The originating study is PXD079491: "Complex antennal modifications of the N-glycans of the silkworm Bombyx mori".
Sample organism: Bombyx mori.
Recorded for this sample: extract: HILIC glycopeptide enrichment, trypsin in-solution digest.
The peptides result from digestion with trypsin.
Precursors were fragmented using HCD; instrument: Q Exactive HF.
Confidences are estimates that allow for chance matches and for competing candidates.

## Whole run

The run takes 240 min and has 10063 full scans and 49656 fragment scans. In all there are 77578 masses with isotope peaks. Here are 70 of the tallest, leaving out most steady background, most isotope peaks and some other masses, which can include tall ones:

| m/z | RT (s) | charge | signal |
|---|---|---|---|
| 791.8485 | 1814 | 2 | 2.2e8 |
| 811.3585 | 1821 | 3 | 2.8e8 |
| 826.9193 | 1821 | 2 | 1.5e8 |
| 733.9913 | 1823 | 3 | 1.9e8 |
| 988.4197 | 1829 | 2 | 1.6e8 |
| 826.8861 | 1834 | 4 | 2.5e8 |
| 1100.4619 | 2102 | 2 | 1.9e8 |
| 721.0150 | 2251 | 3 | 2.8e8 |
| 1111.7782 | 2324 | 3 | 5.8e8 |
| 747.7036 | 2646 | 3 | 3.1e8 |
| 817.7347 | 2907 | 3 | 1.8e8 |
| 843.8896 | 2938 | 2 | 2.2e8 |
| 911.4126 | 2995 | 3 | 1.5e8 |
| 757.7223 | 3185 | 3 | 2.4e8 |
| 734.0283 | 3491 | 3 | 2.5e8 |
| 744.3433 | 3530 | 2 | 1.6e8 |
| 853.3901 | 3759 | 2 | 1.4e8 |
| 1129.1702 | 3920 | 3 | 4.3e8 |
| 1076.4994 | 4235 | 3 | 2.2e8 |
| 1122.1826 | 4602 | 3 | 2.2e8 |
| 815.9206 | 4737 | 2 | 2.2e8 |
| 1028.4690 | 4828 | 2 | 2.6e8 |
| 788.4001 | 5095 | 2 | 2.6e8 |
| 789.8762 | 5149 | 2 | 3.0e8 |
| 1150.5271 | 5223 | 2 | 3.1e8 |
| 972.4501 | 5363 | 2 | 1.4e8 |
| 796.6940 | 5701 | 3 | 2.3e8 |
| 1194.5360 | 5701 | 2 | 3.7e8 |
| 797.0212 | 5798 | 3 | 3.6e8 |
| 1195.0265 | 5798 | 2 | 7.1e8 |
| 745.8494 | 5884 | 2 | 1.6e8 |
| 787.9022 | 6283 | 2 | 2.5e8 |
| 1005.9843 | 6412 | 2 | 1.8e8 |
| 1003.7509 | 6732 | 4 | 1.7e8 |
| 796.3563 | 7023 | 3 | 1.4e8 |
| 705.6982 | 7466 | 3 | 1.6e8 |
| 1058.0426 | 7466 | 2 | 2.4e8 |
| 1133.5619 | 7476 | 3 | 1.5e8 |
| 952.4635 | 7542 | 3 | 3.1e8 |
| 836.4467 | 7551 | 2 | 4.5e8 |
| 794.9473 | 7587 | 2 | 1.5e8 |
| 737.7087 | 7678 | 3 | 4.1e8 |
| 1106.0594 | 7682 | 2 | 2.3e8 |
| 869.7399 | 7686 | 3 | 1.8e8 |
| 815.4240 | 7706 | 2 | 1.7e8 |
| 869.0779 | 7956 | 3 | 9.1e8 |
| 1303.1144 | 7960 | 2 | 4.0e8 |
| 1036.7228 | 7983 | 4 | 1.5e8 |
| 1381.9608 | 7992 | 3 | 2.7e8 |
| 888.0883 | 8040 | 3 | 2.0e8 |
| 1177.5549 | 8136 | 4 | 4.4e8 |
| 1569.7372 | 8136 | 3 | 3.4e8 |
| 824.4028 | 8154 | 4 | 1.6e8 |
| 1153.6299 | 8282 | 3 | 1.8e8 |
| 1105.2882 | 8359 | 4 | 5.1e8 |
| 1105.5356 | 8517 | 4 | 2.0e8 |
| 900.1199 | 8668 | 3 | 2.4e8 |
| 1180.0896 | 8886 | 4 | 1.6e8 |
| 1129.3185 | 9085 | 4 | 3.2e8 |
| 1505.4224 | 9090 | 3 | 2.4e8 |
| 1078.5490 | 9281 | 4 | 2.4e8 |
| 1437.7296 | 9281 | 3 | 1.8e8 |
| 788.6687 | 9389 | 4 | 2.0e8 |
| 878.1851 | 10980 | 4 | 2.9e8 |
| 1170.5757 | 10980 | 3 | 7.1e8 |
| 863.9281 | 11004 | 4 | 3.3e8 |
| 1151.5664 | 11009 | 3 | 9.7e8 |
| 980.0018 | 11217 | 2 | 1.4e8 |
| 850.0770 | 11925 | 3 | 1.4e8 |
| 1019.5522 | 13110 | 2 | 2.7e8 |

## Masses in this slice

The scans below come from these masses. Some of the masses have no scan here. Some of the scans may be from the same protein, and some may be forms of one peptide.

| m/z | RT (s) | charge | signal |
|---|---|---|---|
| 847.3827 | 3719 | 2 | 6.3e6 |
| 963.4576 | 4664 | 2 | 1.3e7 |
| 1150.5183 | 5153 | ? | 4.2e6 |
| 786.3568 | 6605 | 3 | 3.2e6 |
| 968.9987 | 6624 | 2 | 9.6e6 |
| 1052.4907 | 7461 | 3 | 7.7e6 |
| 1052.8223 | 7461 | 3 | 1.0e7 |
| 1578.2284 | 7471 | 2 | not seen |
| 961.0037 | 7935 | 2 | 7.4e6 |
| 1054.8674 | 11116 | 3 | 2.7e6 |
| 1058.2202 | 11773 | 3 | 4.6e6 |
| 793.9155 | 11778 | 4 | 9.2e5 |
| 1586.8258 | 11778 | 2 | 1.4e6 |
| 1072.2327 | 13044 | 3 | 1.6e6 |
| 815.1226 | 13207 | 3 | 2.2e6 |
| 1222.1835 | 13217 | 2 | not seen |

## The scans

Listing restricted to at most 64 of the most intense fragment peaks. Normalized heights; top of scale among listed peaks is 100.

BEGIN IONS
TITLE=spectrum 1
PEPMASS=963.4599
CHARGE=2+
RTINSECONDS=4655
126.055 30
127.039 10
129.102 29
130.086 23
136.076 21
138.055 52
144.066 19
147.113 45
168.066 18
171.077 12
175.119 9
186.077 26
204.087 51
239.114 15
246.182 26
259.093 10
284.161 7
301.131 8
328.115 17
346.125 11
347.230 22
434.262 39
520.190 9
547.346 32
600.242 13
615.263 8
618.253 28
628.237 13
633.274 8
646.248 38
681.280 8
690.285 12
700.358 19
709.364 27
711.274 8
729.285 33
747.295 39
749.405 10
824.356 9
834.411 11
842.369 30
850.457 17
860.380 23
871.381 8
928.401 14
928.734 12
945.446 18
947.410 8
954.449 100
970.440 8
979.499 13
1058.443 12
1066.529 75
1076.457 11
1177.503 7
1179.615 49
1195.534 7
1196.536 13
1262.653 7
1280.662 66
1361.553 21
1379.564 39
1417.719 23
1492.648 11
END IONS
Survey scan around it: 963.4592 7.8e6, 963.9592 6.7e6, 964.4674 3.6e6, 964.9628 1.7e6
Peak assignments:
147.11,y1 +K
246.18,y2 +V
347.23,y3 +T
434.26,y4 +S
547.35,y5 +I
749.41,y7 +SD
850.46,y8 +T
979.50,y9 +E
1066.53,y10 +S
1179.62,y11 +I
1280.66,y12 +T
1417.72,y13 +H
709.36,y13++
834.41,y15++ +SY
259.09,b2 +EE
346.13,b3 +S
646.25,b5 +YH
747.30,b6 +T
860.38,b7 +I
947.41,b8 +S
1076.46,b9 +E
1177.50,b10 +T
1379.56,b12 +SD
690.29,b12++
1492.65,b13 +I
129.10,y1-H2O
130.09,y1-NH3
1262.65,y12-H2O
700.36,y13-H2O++
328.12,b3-H2O
628.24,b5-H2O
729.29,b6-H2O
842.37,b7-H2O
1058.44,b9-H2O
1361.55,b12-H2O
681.28,b12-H2O++
618.25,a5
954.45,precursor-H2O++
239.11,int(HT)
301.13,int(YH)
136.08,Imm-Y
Leading candidate: EESYHTISETSDISTVK
Reliability: near certain
Next best: none found

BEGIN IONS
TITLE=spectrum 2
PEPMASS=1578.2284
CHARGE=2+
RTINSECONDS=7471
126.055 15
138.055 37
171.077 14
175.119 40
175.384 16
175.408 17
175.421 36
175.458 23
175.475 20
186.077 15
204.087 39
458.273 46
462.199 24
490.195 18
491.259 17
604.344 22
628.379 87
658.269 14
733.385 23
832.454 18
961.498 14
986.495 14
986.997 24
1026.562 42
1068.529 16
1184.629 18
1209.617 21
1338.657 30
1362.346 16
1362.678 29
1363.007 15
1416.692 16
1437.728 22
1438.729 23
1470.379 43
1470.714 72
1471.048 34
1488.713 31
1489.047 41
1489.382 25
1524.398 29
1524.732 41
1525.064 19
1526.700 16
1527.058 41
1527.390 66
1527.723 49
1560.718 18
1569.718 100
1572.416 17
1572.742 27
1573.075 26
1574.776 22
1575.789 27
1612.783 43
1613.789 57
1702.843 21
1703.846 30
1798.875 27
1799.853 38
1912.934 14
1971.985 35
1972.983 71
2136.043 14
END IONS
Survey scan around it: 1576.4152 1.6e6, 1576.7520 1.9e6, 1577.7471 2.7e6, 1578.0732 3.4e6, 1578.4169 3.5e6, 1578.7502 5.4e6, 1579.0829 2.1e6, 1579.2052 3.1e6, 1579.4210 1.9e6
Peak assignments:
175.12,y1 +R
491.26,y4 +QTS
604.34,y5 +I
733.39,y6 +E
832.45,y7 +V
961.50,y8 +E
1209.62,y10 +TF
1338.66,y11 +E
1437.73,y12 +V
1574.78,y13 +H
1702.84,y15 +GA
1971.99,y18 +PTA
986.50,y18++
658.27,b6-H2O
1569.72,precursor-NH3++
987.00,y18++ isotope
1438.73,y12 isotope
1575.79,y13 isotope
1703.85,y15 isotope
1972.98,y18 isotope
Leading candidate: ETESQTSEEYPTAGAHVETFEVEIQTSR
Reliability: very likely
Next best: none found

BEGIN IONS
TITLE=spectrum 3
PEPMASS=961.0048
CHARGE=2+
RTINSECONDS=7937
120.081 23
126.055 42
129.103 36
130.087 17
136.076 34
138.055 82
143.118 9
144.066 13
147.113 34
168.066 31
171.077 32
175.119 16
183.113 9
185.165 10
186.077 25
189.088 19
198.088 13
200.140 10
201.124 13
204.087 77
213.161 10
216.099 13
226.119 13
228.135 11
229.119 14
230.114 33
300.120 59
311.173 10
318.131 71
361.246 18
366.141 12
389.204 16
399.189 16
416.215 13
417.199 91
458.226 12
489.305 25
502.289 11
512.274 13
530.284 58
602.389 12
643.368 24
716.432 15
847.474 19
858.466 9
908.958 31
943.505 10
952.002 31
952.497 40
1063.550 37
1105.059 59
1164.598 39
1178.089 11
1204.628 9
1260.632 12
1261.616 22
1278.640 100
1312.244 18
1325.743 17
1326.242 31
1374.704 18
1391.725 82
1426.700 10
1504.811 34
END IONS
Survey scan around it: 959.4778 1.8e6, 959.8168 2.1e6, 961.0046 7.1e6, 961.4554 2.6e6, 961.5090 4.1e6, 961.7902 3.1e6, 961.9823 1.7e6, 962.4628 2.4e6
Peak assignments:
147.11,y1 +K
361.25,y3 +TI
489.31,y4 +Q
602.39,y5 +I
716.43,y6 +N
847.47,y7 +M
1063.55,y9 +TD
1164.60,y10 +T
1278.64,y11 +N
1391.73,y12 +I
1504.81,y13 +I
189.09,b2 +ST
318.13,b3 +E
417.20,b4 +V
530.28,b5 +I
643.37,b6 +I
858.47,b8 +NT
129.10,y1-H2O
130.09,y1-NH3
1260.63,y11-H2O
1261.62,y11-NH3
1374.70,y12-NH3
171.08,b2-H2O
300.12,b3-H2O
399.19,b4-H2O
512.27,b5-H2O
389.20,a4
502.29,a5
952.00,precursor-H2O++
952.50,precursor-NH3++
185.17,int(VI-CO)
198.09,int(NT-H2O)
200.14,int(IN-CO)
201.12,int(EV-CO)
213.16,int(VI)
216.10,int(NT)
228.14,int(IN)
229.12,int(EV)
230.11,int(QT)
Leading candidate: STEVIINTTDMNIQTIK
Reliability: near certain
Next best: none found

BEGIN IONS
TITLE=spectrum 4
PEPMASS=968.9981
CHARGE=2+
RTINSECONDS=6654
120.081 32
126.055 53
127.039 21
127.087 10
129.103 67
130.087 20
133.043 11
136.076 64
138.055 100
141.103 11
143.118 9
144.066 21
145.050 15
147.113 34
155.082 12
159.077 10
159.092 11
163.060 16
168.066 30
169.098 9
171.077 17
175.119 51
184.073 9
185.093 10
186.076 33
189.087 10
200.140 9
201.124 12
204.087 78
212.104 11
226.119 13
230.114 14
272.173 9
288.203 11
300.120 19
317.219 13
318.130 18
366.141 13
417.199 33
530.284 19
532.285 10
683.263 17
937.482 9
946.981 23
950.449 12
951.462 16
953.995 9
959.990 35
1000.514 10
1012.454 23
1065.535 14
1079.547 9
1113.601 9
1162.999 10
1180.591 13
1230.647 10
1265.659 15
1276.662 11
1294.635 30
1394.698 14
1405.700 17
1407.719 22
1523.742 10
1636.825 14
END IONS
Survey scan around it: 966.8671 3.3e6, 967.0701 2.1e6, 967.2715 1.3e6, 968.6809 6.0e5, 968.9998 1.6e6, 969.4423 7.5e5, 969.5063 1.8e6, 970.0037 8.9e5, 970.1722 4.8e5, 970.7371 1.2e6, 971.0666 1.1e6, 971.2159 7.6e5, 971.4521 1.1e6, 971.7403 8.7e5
Relative to scan 3, the neutral mass is about 15.99 Da heavier. Recurring here: that scan's b2, b3, b4, b5 and y1. Moved by the same mass: that scan's y9 to 1079.55, y10 to 1180.59, y11 to 1294.64, y12 to 1407.72.
Peak assignments:
147.11,y1 +K
1079.55,y9
1180.59,y10 +T
1294.64,y11 +N
1407.72,y12 +I
189.09,b2 +ST
318.13,b3 +E
417.20,b4 +V
530.28,b5 +I
129.10,y1-H2O
130.09,y1-NH3
171.08,b2-H2O
300.12,b3-H2O
959.99,precursor-H2O++
Leading candidate: STEVIINTTDM(ox)NIQTIK
Reliability: near certain
Next best: none found

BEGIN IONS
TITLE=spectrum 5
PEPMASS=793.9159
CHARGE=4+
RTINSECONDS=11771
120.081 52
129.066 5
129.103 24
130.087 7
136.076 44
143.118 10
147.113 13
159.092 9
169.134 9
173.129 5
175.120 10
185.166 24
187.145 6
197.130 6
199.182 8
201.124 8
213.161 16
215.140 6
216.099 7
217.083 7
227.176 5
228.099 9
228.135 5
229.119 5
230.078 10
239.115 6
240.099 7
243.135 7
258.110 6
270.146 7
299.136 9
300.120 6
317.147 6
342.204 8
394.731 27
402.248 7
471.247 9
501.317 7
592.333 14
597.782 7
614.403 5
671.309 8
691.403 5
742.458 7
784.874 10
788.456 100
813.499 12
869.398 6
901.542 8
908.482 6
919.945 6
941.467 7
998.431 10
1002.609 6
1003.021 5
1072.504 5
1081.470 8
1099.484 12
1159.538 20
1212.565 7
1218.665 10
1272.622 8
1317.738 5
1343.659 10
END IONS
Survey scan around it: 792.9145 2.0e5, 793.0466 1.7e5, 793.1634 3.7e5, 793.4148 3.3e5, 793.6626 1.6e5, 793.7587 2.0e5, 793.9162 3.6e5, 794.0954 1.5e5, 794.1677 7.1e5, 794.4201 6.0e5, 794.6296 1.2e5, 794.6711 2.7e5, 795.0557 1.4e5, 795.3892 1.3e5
Peak assignments:
147.11,y1 +K
592.33,y6
691.40,y7 +V
788.46,y8 +P
394.73,y8++
901.54,y9 +L
1218.67,y12 +SET
1317.74,y13 +V
213.16,b2 +VI
342.20,b3 +E
471.25,b4 +E
869.40,b8
998.43,b9 +E
1099.48,b10 +T
1212.57,b11 +L
129.10,y1-H2O
130.09,y1-NH3
1081.47,b10-H2O
185.17,a2
Leading candidate: VIEEPDDAETLEQVSTVVSETLPVGSVTTK
Reliability: very likely
Next best: none found
Probable second peptide in the scan: IIDTNGAGDAFTGGYLAQLVLNR (3+, m/z 793.76): y1 175.12, b2 227.18, y3 402.25, y4 501.32, y5 614.40, y6 742.46, y7 813.50

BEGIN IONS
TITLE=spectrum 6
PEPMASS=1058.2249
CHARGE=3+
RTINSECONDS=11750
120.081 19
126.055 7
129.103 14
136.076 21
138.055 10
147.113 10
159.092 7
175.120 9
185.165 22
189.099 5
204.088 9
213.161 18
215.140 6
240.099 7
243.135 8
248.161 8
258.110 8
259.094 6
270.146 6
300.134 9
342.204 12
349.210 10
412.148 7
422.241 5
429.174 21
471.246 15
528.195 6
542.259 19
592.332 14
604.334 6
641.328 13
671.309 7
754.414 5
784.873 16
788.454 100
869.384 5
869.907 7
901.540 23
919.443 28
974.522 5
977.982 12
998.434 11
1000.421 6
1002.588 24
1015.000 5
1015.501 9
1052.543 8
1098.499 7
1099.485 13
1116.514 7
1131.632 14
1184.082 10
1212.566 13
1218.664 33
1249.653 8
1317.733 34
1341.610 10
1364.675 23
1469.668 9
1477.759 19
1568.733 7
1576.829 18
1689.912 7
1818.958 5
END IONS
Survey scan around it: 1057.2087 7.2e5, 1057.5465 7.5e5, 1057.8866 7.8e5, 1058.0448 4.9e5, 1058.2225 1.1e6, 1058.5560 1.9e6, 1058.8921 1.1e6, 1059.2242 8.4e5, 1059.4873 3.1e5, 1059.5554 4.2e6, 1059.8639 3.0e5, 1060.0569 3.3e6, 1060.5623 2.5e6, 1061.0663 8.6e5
Same neutral mass as scan 5, in a different charge state and at about the same time. Recurring here: scan 5's b10, b11, y1, y6, y8, y9, y12 and y13.
Peak assignments:
147.11,y1 +K
248.16,y2 +T
349.21,y3 +T
592.33,y6 +GSV
788.45,y8 +PV
901.54,y9 +L
1002.59,y10 +T
1131.63,y11 +E
1218.66,y12 +S
1317.73,y13 +V
213.16,b2 +VI
342.20,b3 +E
471.25,b4 +E
869.38,b8
998.43,b9 +E
1099.49,b10 +T
1212.57,b11 +L
1341.61,b12 +E
1469.67,b13 +Q
1568.73,b14 +V
129.10,y1-H2O
185.17,a2
1052.54,precursor-NH3+++
215.14,int(TL)
240.10,int(EQ-H2O)
243.14,int(IE)
258.11,int(EQ)
259.09,int(EE)
528.20,int(PDDAE)
Leading candidate: VIEEPDDAETLEQVSTVVSETLPVGSVTTK
Reliability: near certain
Next best: none found

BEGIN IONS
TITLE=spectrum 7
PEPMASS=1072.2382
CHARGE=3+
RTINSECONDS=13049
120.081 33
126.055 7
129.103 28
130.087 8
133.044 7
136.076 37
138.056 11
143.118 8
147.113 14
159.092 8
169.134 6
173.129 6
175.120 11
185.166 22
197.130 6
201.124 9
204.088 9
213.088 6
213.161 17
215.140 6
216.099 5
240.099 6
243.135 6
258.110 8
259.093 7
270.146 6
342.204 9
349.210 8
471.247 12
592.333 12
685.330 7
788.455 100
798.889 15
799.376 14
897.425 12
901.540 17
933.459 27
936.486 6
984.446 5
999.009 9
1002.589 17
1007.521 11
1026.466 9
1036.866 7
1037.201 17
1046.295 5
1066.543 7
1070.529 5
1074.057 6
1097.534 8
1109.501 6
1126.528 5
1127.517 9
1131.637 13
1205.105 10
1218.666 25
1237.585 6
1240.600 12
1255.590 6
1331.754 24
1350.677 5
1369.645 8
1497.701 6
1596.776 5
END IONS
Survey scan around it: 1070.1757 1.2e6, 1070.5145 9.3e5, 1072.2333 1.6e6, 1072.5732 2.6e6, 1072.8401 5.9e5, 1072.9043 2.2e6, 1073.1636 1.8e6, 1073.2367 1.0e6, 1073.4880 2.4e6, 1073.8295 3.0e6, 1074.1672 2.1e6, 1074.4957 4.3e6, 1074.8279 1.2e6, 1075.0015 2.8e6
Peak assignments:
147.11,y1 +K
349.21,y3 +TT
592.33,y6 +GSV
788.46,y8 +PV
901.54,y9 +I
1002.59,y10 +T
1131.64,y11 +E
1218.67,y12 +S
1331.75,y13 +I
213.16,b2 +VI
342.20,b3 +E
471.25,b4 +E
897.43,b8
1026.47,b9 +E
1127.52,b10 +T
1240.60,b11 +L
1369.65,b12 +E
1497.70,b13 +Q
1596.78,b14 +V
129.10,y1-H2O
130.09,y1-NH3
1109.50,b10-H2O
185.17,a2
1066.54,precursor-NH3+++
169.13,int(PV-CO)
173.13,int(TV-CO)
197.13,int(PV)
201.12,int(TV)
213.09,int(PD)
215.14,int(TL)
240.10,int(EQ-H2O)
243.14,int(IE)
258.11,int(EQ)
259.09,int(EE)
Leading candidate: VIEEPDDVETLEQVSTVISETIPVGSVTTK
Reliability: near certain
Next best: none found

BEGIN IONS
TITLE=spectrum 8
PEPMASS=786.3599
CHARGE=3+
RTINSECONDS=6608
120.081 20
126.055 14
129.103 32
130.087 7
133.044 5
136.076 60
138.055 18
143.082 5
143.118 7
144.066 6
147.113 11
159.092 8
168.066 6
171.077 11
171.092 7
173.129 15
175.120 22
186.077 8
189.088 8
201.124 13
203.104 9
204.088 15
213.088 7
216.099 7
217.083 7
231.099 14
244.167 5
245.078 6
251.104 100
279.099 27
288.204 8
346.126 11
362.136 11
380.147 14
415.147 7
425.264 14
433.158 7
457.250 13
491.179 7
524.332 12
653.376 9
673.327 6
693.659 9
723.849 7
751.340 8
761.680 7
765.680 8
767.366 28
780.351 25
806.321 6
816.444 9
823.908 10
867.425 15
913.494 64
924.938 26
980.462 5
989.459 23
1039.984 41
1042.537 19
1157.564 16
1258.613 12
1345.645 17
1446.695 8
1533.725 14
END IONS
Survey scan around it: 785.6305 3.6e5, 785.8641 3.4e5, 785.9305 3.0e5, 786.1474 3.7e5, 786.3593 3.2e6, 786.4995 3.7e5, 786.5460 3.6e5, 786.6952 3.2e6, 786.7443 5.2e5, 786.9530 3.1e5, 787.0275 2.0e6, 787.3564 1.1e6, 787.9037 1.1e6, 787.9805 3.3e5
Peak assignments:
175.12,y1 +R
288.20,y2 +L
425.26,y3 +H
524.33,y4 +V
653.38,y5 +E
816.44,y6 +Y
913.49,y7 +P
457.25,y7++
1042.54,y8 +E
1157.56,y9 +D
1258.61,y10 +T
1345.65,y11 +S
673.33,y11++
1446.70,y12 +T
723.85,y12++
1533.73,y13 +S
767.37,y13++
823.91,y14++ +I
867.43,y15++ +S
924.94,y16++ +D
989.46,y17++ +E
1039.98,y18++ +T
693.66,y18+++
279.10,b2 +DY
380.15,b3 +T
980.46,y17-H2O++
362.14,b3-H2O
491.18,b4-H2O
806.32,b7-H2O
251.10,a2
780.35,precursor-H2O+++
171.08,int(ST-H2O)
173.13,int(SI-CO)
189.09,int(ST)
201.12,int(SI)
203.10,int(TE-CO)
213.09,int(TE-H2O)
217.08,int(TD)
231.10,int(TE)
245.08,int(ED)
346.13,int(TED)
433.16,int(TEDS)
136.08,Imm-Y
Leading candidate: DYTEDSISTSTDEPYEVHLR
Reliability: near certain
Next best: none found

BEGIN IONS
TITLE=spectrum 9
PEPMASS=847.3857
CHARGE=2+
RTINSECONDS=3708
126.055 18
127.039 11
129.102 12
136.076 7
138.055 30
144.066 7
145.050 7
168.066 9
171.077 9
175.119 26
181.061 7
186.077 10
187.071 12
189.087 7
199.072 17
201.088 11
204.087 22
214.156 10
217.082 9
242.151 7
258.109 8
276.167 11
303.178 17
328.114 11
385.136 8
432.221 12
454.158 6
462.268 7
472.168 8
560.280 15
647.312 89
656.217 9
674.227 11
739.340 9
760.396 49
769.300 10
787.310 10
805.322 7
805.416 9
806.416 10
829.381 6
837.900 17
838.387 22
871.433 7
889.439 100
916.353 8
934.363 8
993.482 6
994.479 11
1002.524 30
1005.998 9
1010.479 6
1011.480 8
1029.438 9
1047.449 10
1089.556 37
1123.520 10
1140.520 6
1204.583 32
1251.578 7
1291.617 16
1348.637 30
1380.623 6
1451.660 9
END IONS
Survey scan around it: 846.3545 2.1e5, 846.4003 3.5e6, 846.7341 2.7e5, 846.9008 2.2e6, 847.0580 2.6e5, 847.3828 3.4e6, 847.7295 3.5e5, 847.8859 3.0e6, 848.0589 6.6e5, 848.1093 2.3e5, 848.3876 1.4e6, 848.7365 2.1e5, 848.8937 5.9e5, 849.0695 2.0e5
Peak assignments:
175.12,y1 +R
303.18,y2 +Q
432.22,y3 +E
560.28,y4 +Q
647.31,y5 +S
760.40,y6 +I
889.44,y7 +E
1002.52,y8 +I
1089.56,y9 +S
1204.58,y10 +D
1291.62,y11 +S
1348.64,y12 +G
739.34,y13++ +E
217.08,b2 +ES
805.32,b8
934.36,b9 +E
1047.45,b10 +I
871.43,y7-H2O
199.07,b2-H2O
328.11,b3-H2O
385.14,b4-H2O
472.17,b5-H2O
674.23,b7-H2O
787.31,b8-H2O
916.35,b9-H2O
1029.44,b10-H2O
189.09,a2
187.07,int(EG)
258.11,int(QE)
Leading candidate: ESEGSDSIEISQEQR
Reliability: near certain
Next best: none found

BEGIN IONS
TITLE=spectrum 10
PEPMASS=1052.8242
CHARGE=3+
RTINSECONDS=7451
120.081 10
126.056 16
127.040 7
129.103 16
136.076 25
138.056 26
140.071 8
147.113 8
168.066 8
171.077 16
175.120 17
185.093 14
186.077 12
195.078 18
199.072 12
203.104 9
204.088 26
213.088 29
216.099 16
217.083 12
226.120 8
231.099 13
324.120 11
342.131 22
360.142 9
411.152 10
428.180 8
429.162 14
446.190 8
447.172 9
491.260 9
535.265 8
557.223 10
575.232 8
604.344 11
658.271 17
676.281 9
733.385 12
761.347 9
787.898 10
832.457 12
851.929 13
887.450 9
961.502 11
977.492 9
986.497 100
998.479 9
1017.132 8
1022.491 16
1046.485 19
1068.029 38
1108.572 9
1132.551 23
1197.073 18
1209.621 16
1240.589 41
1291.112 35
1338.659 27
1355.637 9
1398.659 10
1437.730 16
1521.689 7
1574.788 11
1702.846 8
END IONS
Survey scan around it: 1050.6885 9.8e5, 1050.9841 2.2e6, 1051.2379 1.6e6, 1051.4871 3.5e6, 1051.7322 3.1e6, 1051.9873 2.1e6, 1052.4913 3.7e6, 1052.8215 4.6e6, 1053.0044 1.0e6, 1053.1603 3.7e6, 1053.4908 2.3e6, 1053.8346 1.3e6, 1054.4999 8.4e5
Peak assignments:
175.12,y1 +R
491.26,y4 +QTS
604.34,y5 +I
733.39,y6 +E
832.46,y7 +V
961.50,y8 +E
1108.57,y9 +F
1209.62,y10 +T
1338.66,y11 +E
1437.73,y12 +V
1574.79,y13 +H
787.90,y13++
1702.85,y15 +GA
851.93,y15++
887.45,y16++ +A
986.50,y18++ +PT
1068.03,y19++ +Y
1132.55,y20++ +E
1197.07,y21++ +E
1240.59,y22++ +S
1291.11,y23++ +T
1398.66,y25++ +SQ
231.10,b2 +ET
360.14,b3 +E
447.17,b4 +S
575.23,b5 +Q
676.28,b6 +T
977.49,y18-H2O++
213.09,b2-H2O
342.13,b3-H2O
429.16,b4-H2O
557.22,b5-H2O
658.27,b6-H2O
203.10,a2
1046.49,precursor-H2O+++
199.07,int(ES-H2O)
216.10,int(SQ)
217.08,int(ES)
446.19,int(TESQ)
535.27,int(PTAGAH)
120.08,Imm-F
136.08,Imm-Y
Leading candidate: ETESQTSEEYPTAGAHVETFEVEIQTSR with an M+1 precursor
Reliability: near certain
Next best: none found

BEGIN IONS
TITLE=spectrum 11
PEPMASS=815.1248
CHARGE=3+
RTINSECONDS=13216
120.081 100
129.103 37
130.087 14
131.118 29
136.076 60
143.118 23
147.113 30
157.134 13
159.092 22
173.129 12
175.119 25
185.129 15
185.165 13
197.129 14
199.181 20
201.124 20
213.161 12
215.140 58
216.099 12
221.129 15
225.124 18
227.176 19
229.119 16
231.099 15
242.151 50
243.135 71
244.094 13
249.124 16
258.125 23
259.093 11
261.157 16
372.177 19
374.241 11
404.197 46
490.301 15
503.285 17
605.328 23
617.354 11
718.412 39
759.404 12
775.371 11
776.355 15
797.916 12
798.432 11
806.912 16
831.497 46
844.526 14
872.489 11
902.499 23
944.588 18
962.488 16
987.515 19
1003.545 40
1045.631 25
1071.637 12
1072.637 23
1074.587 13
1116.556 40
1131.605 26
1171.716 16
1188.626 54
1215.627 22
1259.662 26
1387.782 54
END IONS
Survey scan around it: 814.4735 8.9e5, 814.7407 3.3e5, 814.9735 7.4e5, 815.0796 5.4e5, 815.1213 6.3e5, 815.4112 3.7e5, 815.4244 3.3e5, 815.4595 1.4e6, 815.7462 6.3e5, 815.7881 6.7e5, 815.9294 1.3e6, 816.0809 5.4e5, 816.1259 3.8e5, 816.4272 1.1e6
Peak assignments:
175.12,y1 +R
490.30,y4 +TLT
605.33,y5 +D
718.41,y6 +I
831.50,y7 +L
944.59,y8 +I
1045.63,y9 +T
243.14,b2 +EI
225.12,b2-H2O
215.14,a2
Leading candidate: EIIEVTEVNEEITILIDTLTR
Reliability: very likely
Next best: none found
Probable second peptide in the scan: LEEAGGATSAQIELNK (2+, m/z 815.93): y1 147.11, y2 261.16, b3 372.18, y3 374.24, y4 503.29, y8 902.50, y9 1003.55, y10 1074.59, y11 1131.61, y12 1188.63, y13 1259.66

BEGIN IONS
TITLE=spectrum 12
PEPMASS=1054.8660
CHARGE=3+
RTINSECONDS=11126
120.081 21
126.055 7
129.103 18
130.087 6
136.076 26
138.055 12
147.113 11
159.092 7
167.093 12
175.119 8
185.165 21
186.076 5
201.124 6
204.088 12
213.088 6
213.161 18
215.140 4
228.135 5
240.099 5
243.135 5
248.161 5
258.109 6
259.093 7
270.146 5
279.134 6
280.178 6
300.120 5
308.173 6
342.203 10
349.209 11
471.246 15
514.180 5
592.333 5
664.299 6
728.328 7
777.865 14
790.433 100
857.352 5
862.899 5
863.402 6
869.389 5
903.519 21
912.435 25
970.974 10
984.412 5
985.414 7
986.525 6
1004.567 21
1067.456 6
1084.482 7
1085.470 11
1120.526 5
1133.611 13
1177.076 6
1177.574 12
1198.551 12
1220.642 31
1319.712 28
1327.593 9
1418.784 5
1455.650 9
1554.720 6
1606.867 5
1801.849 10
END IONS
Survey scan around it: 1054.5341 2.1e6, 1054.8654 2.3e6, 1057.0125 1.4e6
Peak assignments:
147.11,y1 +K
248.16,y2 +T
349.21,y3 +T
592.33,y6 +GSV
790.43,y8 +PT
903.52,y9 +L
1004.57,y10 +T
1133.61,y11 +E
1220.64,y12 +S
1319.71,y13 +V
1418.78,y14 +V
1606.87,y16 +ST
213.16,b2 +VI
342.20,b3 +E
471.25,b4 +E
869.39,b8
984.41,b9 +D
1085.47,b10 +T
1198.55,b11 +L
1327.59,b12 +E
1455.65,b13 +Q
1554.72,b14 +V
129.10,y1-H2O
130.09,y1-NH3
1067.46,b10-H2O
185.17,a2
201.12,int(TV)
213.09,int(PD)
215.14,int(TL)
228.14,int(QV)
240.10,int(EQ-H2O)
243.14,int(IE)
258.11,int(EQ)
259.09,int(EE)
514.18,int(PDDAD)
985.41,b9 isotope
Leading candidate: VIEEPDDADTLEQVSTVVSETLPTGSVTTK with an M+2 precursor
Reliability: near certain
Next best: none found

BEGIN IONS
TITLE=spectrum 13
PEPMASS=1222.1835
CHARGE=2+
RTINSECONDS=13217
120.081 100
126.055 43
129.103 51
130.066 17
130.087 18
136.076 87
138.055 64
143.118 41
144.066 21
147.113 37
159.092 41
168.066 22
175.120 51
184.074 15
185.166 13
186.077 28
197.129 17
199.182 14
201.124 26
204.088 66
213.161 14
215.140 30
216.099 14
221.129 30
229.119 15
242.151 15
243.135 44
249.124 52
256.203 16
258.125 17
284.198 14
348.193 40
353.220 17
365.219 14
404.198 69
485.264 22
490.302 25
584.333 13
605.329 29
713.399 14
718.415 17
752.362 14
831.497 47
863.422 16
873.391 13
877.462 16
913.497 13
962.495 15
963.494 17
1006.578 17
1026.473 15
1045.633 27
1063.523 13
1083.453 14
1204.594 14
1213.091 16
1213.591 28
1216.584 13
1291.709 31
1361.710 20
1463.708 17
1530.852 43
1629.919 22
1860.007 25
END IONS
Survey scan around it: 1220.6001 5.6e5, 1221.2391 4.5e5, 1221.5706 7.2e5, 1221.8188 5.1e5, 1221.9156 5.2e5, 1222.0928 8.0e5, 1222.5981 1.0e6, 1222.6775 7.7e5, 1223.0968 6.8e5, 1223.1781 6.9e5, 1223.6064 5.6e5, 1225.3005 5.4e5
Same neutral mass as scan 11, in a different charge state and at about the same time. The peaks in common include scan 11's b2, y1, y4, y5, y6, y7 and y9.
Peak assignments:
175.12,y1 +R
490.30,y4 +TLT
605.33,y5 +D
718.42,y6 +I
831.50,y7 +L
1045.63,y9 +TI
1530.85,y13
1629.92,y14 +V
1860.01,y16 +TE
243.14,b2 +EI
485.26,b4 +IE
584.33,b5 +V
913.50,b8 +TEV
215.14,a2
Leading candidate: EIIEVTEVNEEITILIDTLTR
Reliability: near certain
Next best: none found

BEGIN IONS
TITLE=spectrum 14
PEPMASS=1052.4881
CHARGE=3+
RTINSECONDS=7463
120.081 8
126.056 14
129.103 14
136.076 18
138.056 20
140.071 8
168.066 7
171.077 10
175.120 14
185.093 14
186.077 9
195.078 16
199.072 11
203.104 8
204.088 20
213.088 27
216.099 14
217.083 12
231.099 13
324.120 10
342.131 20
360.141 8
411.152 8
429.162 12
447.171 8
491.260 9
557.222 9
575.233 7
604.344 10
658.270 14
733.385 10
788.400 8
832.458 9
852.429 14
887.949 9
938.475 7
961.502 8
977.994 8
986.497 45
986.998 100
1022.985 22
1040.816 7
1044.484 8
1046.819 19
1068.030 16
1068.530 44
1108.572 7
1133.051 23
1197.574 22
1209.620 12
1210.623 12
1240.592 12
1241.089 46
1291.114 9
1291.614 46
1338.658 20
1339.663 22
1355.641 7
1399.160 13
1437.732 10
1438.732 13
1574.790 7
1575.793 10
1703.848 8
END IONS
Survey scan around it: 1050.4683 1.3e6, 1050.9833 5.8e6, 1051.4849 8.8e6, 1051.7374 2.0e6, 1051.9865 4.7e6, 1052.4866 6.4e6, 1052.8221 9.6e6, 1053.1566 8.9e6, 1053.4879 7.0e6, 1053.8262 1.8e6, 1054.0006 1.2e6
The same neutral mass as scan 2, in a different charge state and at about the same time. Shared peaks include scan 2's y6, y7, y8, y10, y11, y12, y13 and y18++.
Peak assignments:
175.12,y1 +R
491.26,y4 +QTS
604.34,y5 +I
733.39,y6 +E
832.46,y7 +V
961.50,y8 +E
1108.57,y9 +F
1209.62,y10 +T
1338.66,y11 +E
1437.73,y12 +V
1574.79,y13 +H
986.50,y18++
1068.03,y19++ +Y
1240.59,y22++ +SEE
1291.11,y23++ +T
231.10,b2 +ET
360.14,b3 +E
447.17,b4 +S
575.23,b5 +Q
213.09,b2-H2O
342.13,b3-H2O
429.16,b4-H2O
557.22,b5-H2O
658.27,b6-H2O
203.10,a2
1046.82,precursor-NH3+++
120.08,Imm-F
136.08,Imm-Y
987.00,y18++ isotope
1210.62,y10 isotope
1339.66,y11 isotope
1438.73,y12 isotope
1575.79,y13 isotope
Leading candidate: ETESQTSEEYPTAGAHVETFEVEIQTSR
Reliability: near certain
Next best: none found

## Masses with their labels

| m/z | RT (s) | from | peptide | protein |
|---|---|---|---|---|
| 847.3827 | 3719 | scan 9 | ESEGSDSIEISQEQR | Nesprin-1 (A0A8R2LZE5) |
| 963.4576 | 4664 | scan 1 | EESYHTISETSDISTVK | Nesprin-1 (A0A8R2LZE5) |
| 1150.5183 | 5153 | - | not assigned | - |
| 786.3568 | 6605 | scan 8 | DYTEDSISTSTDEPYEVHLR | Nesprin-1 (A0A8R2LZE5) |
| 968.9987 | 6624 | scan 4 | STEVIINTTDM(ox)NIQTIK | Nesprin-1 (A0A8R2LZE5) |
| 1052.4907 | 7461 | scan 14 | ETESQTSEEYPTAGAHVETFEVEIQTSR | Nesprin-1 (A0A8R2LZE5) |
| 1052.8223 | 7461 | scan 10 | ETESQTSEEYPTAGAHVETFEVEIQTSR with an M+1 precursor | Nesprin-1 (A0A8R2LZE5) |
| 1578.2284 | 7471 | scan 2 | ETESQTSEEYPTAGAHVETFEVEIQTSR | Nesprin-1 (A0A8R2LZE5) |
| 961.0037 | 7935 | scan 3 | STEVIINTTDMNIQTIK | Nesprin-1 (A0A8R2LZE5) |
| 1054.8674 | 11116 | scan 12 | VIEEPDDADTLEQVSTVVSETLPTGSVTTK with an M+2 precursor | Nesprin-1 (A0A8R2LZE5) |
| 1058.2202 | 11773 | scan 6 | VIEEPDDAETLEQVSTVVSETLPVGSVTTK | Nesprin-1 (A0A8R2LZE5) |
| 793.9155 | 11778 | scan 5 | VIEEPDDAETLEQVSTVVSETLPVGSVTTK | Nesprin-1 (A0A8R2LZE5) |
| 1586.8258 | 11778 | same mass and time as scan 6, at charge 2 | VIEEPDDAETLEQVSTVVSETLPVGSVTTK | Nesprin-1 (A0A8R2LZE5) |
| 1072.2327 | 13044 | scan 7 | VIEEPDDVETLEQVSTVISETIPVGSVTTK | Nesprin-1 (A0A8R2LZE5) |
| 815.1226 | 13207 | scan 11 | EIIEVTEVNEEITILIDTLTR | Nesprin-1 (A0A8R2LZE5) |
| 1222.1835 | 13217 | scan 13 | EIIEVTEVNEEITILIDTLTR | Nesprin-1 (A0A8R2LZE5) |

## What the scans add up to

- Scans 1, 2, 3, 4, 5, 6, 7, 8, 9, 10, 11, 12, 13 and 14: 9 peptides of Nesprin-1 (A0A8R2LZE5). These scans cover residues 12294-12323, 12394-12423, 12642-12671, 13920-13934, 14103-14119, 14201-14228, 14298-14314, 14485-14504 and 14745-14765 of its 16960 residues.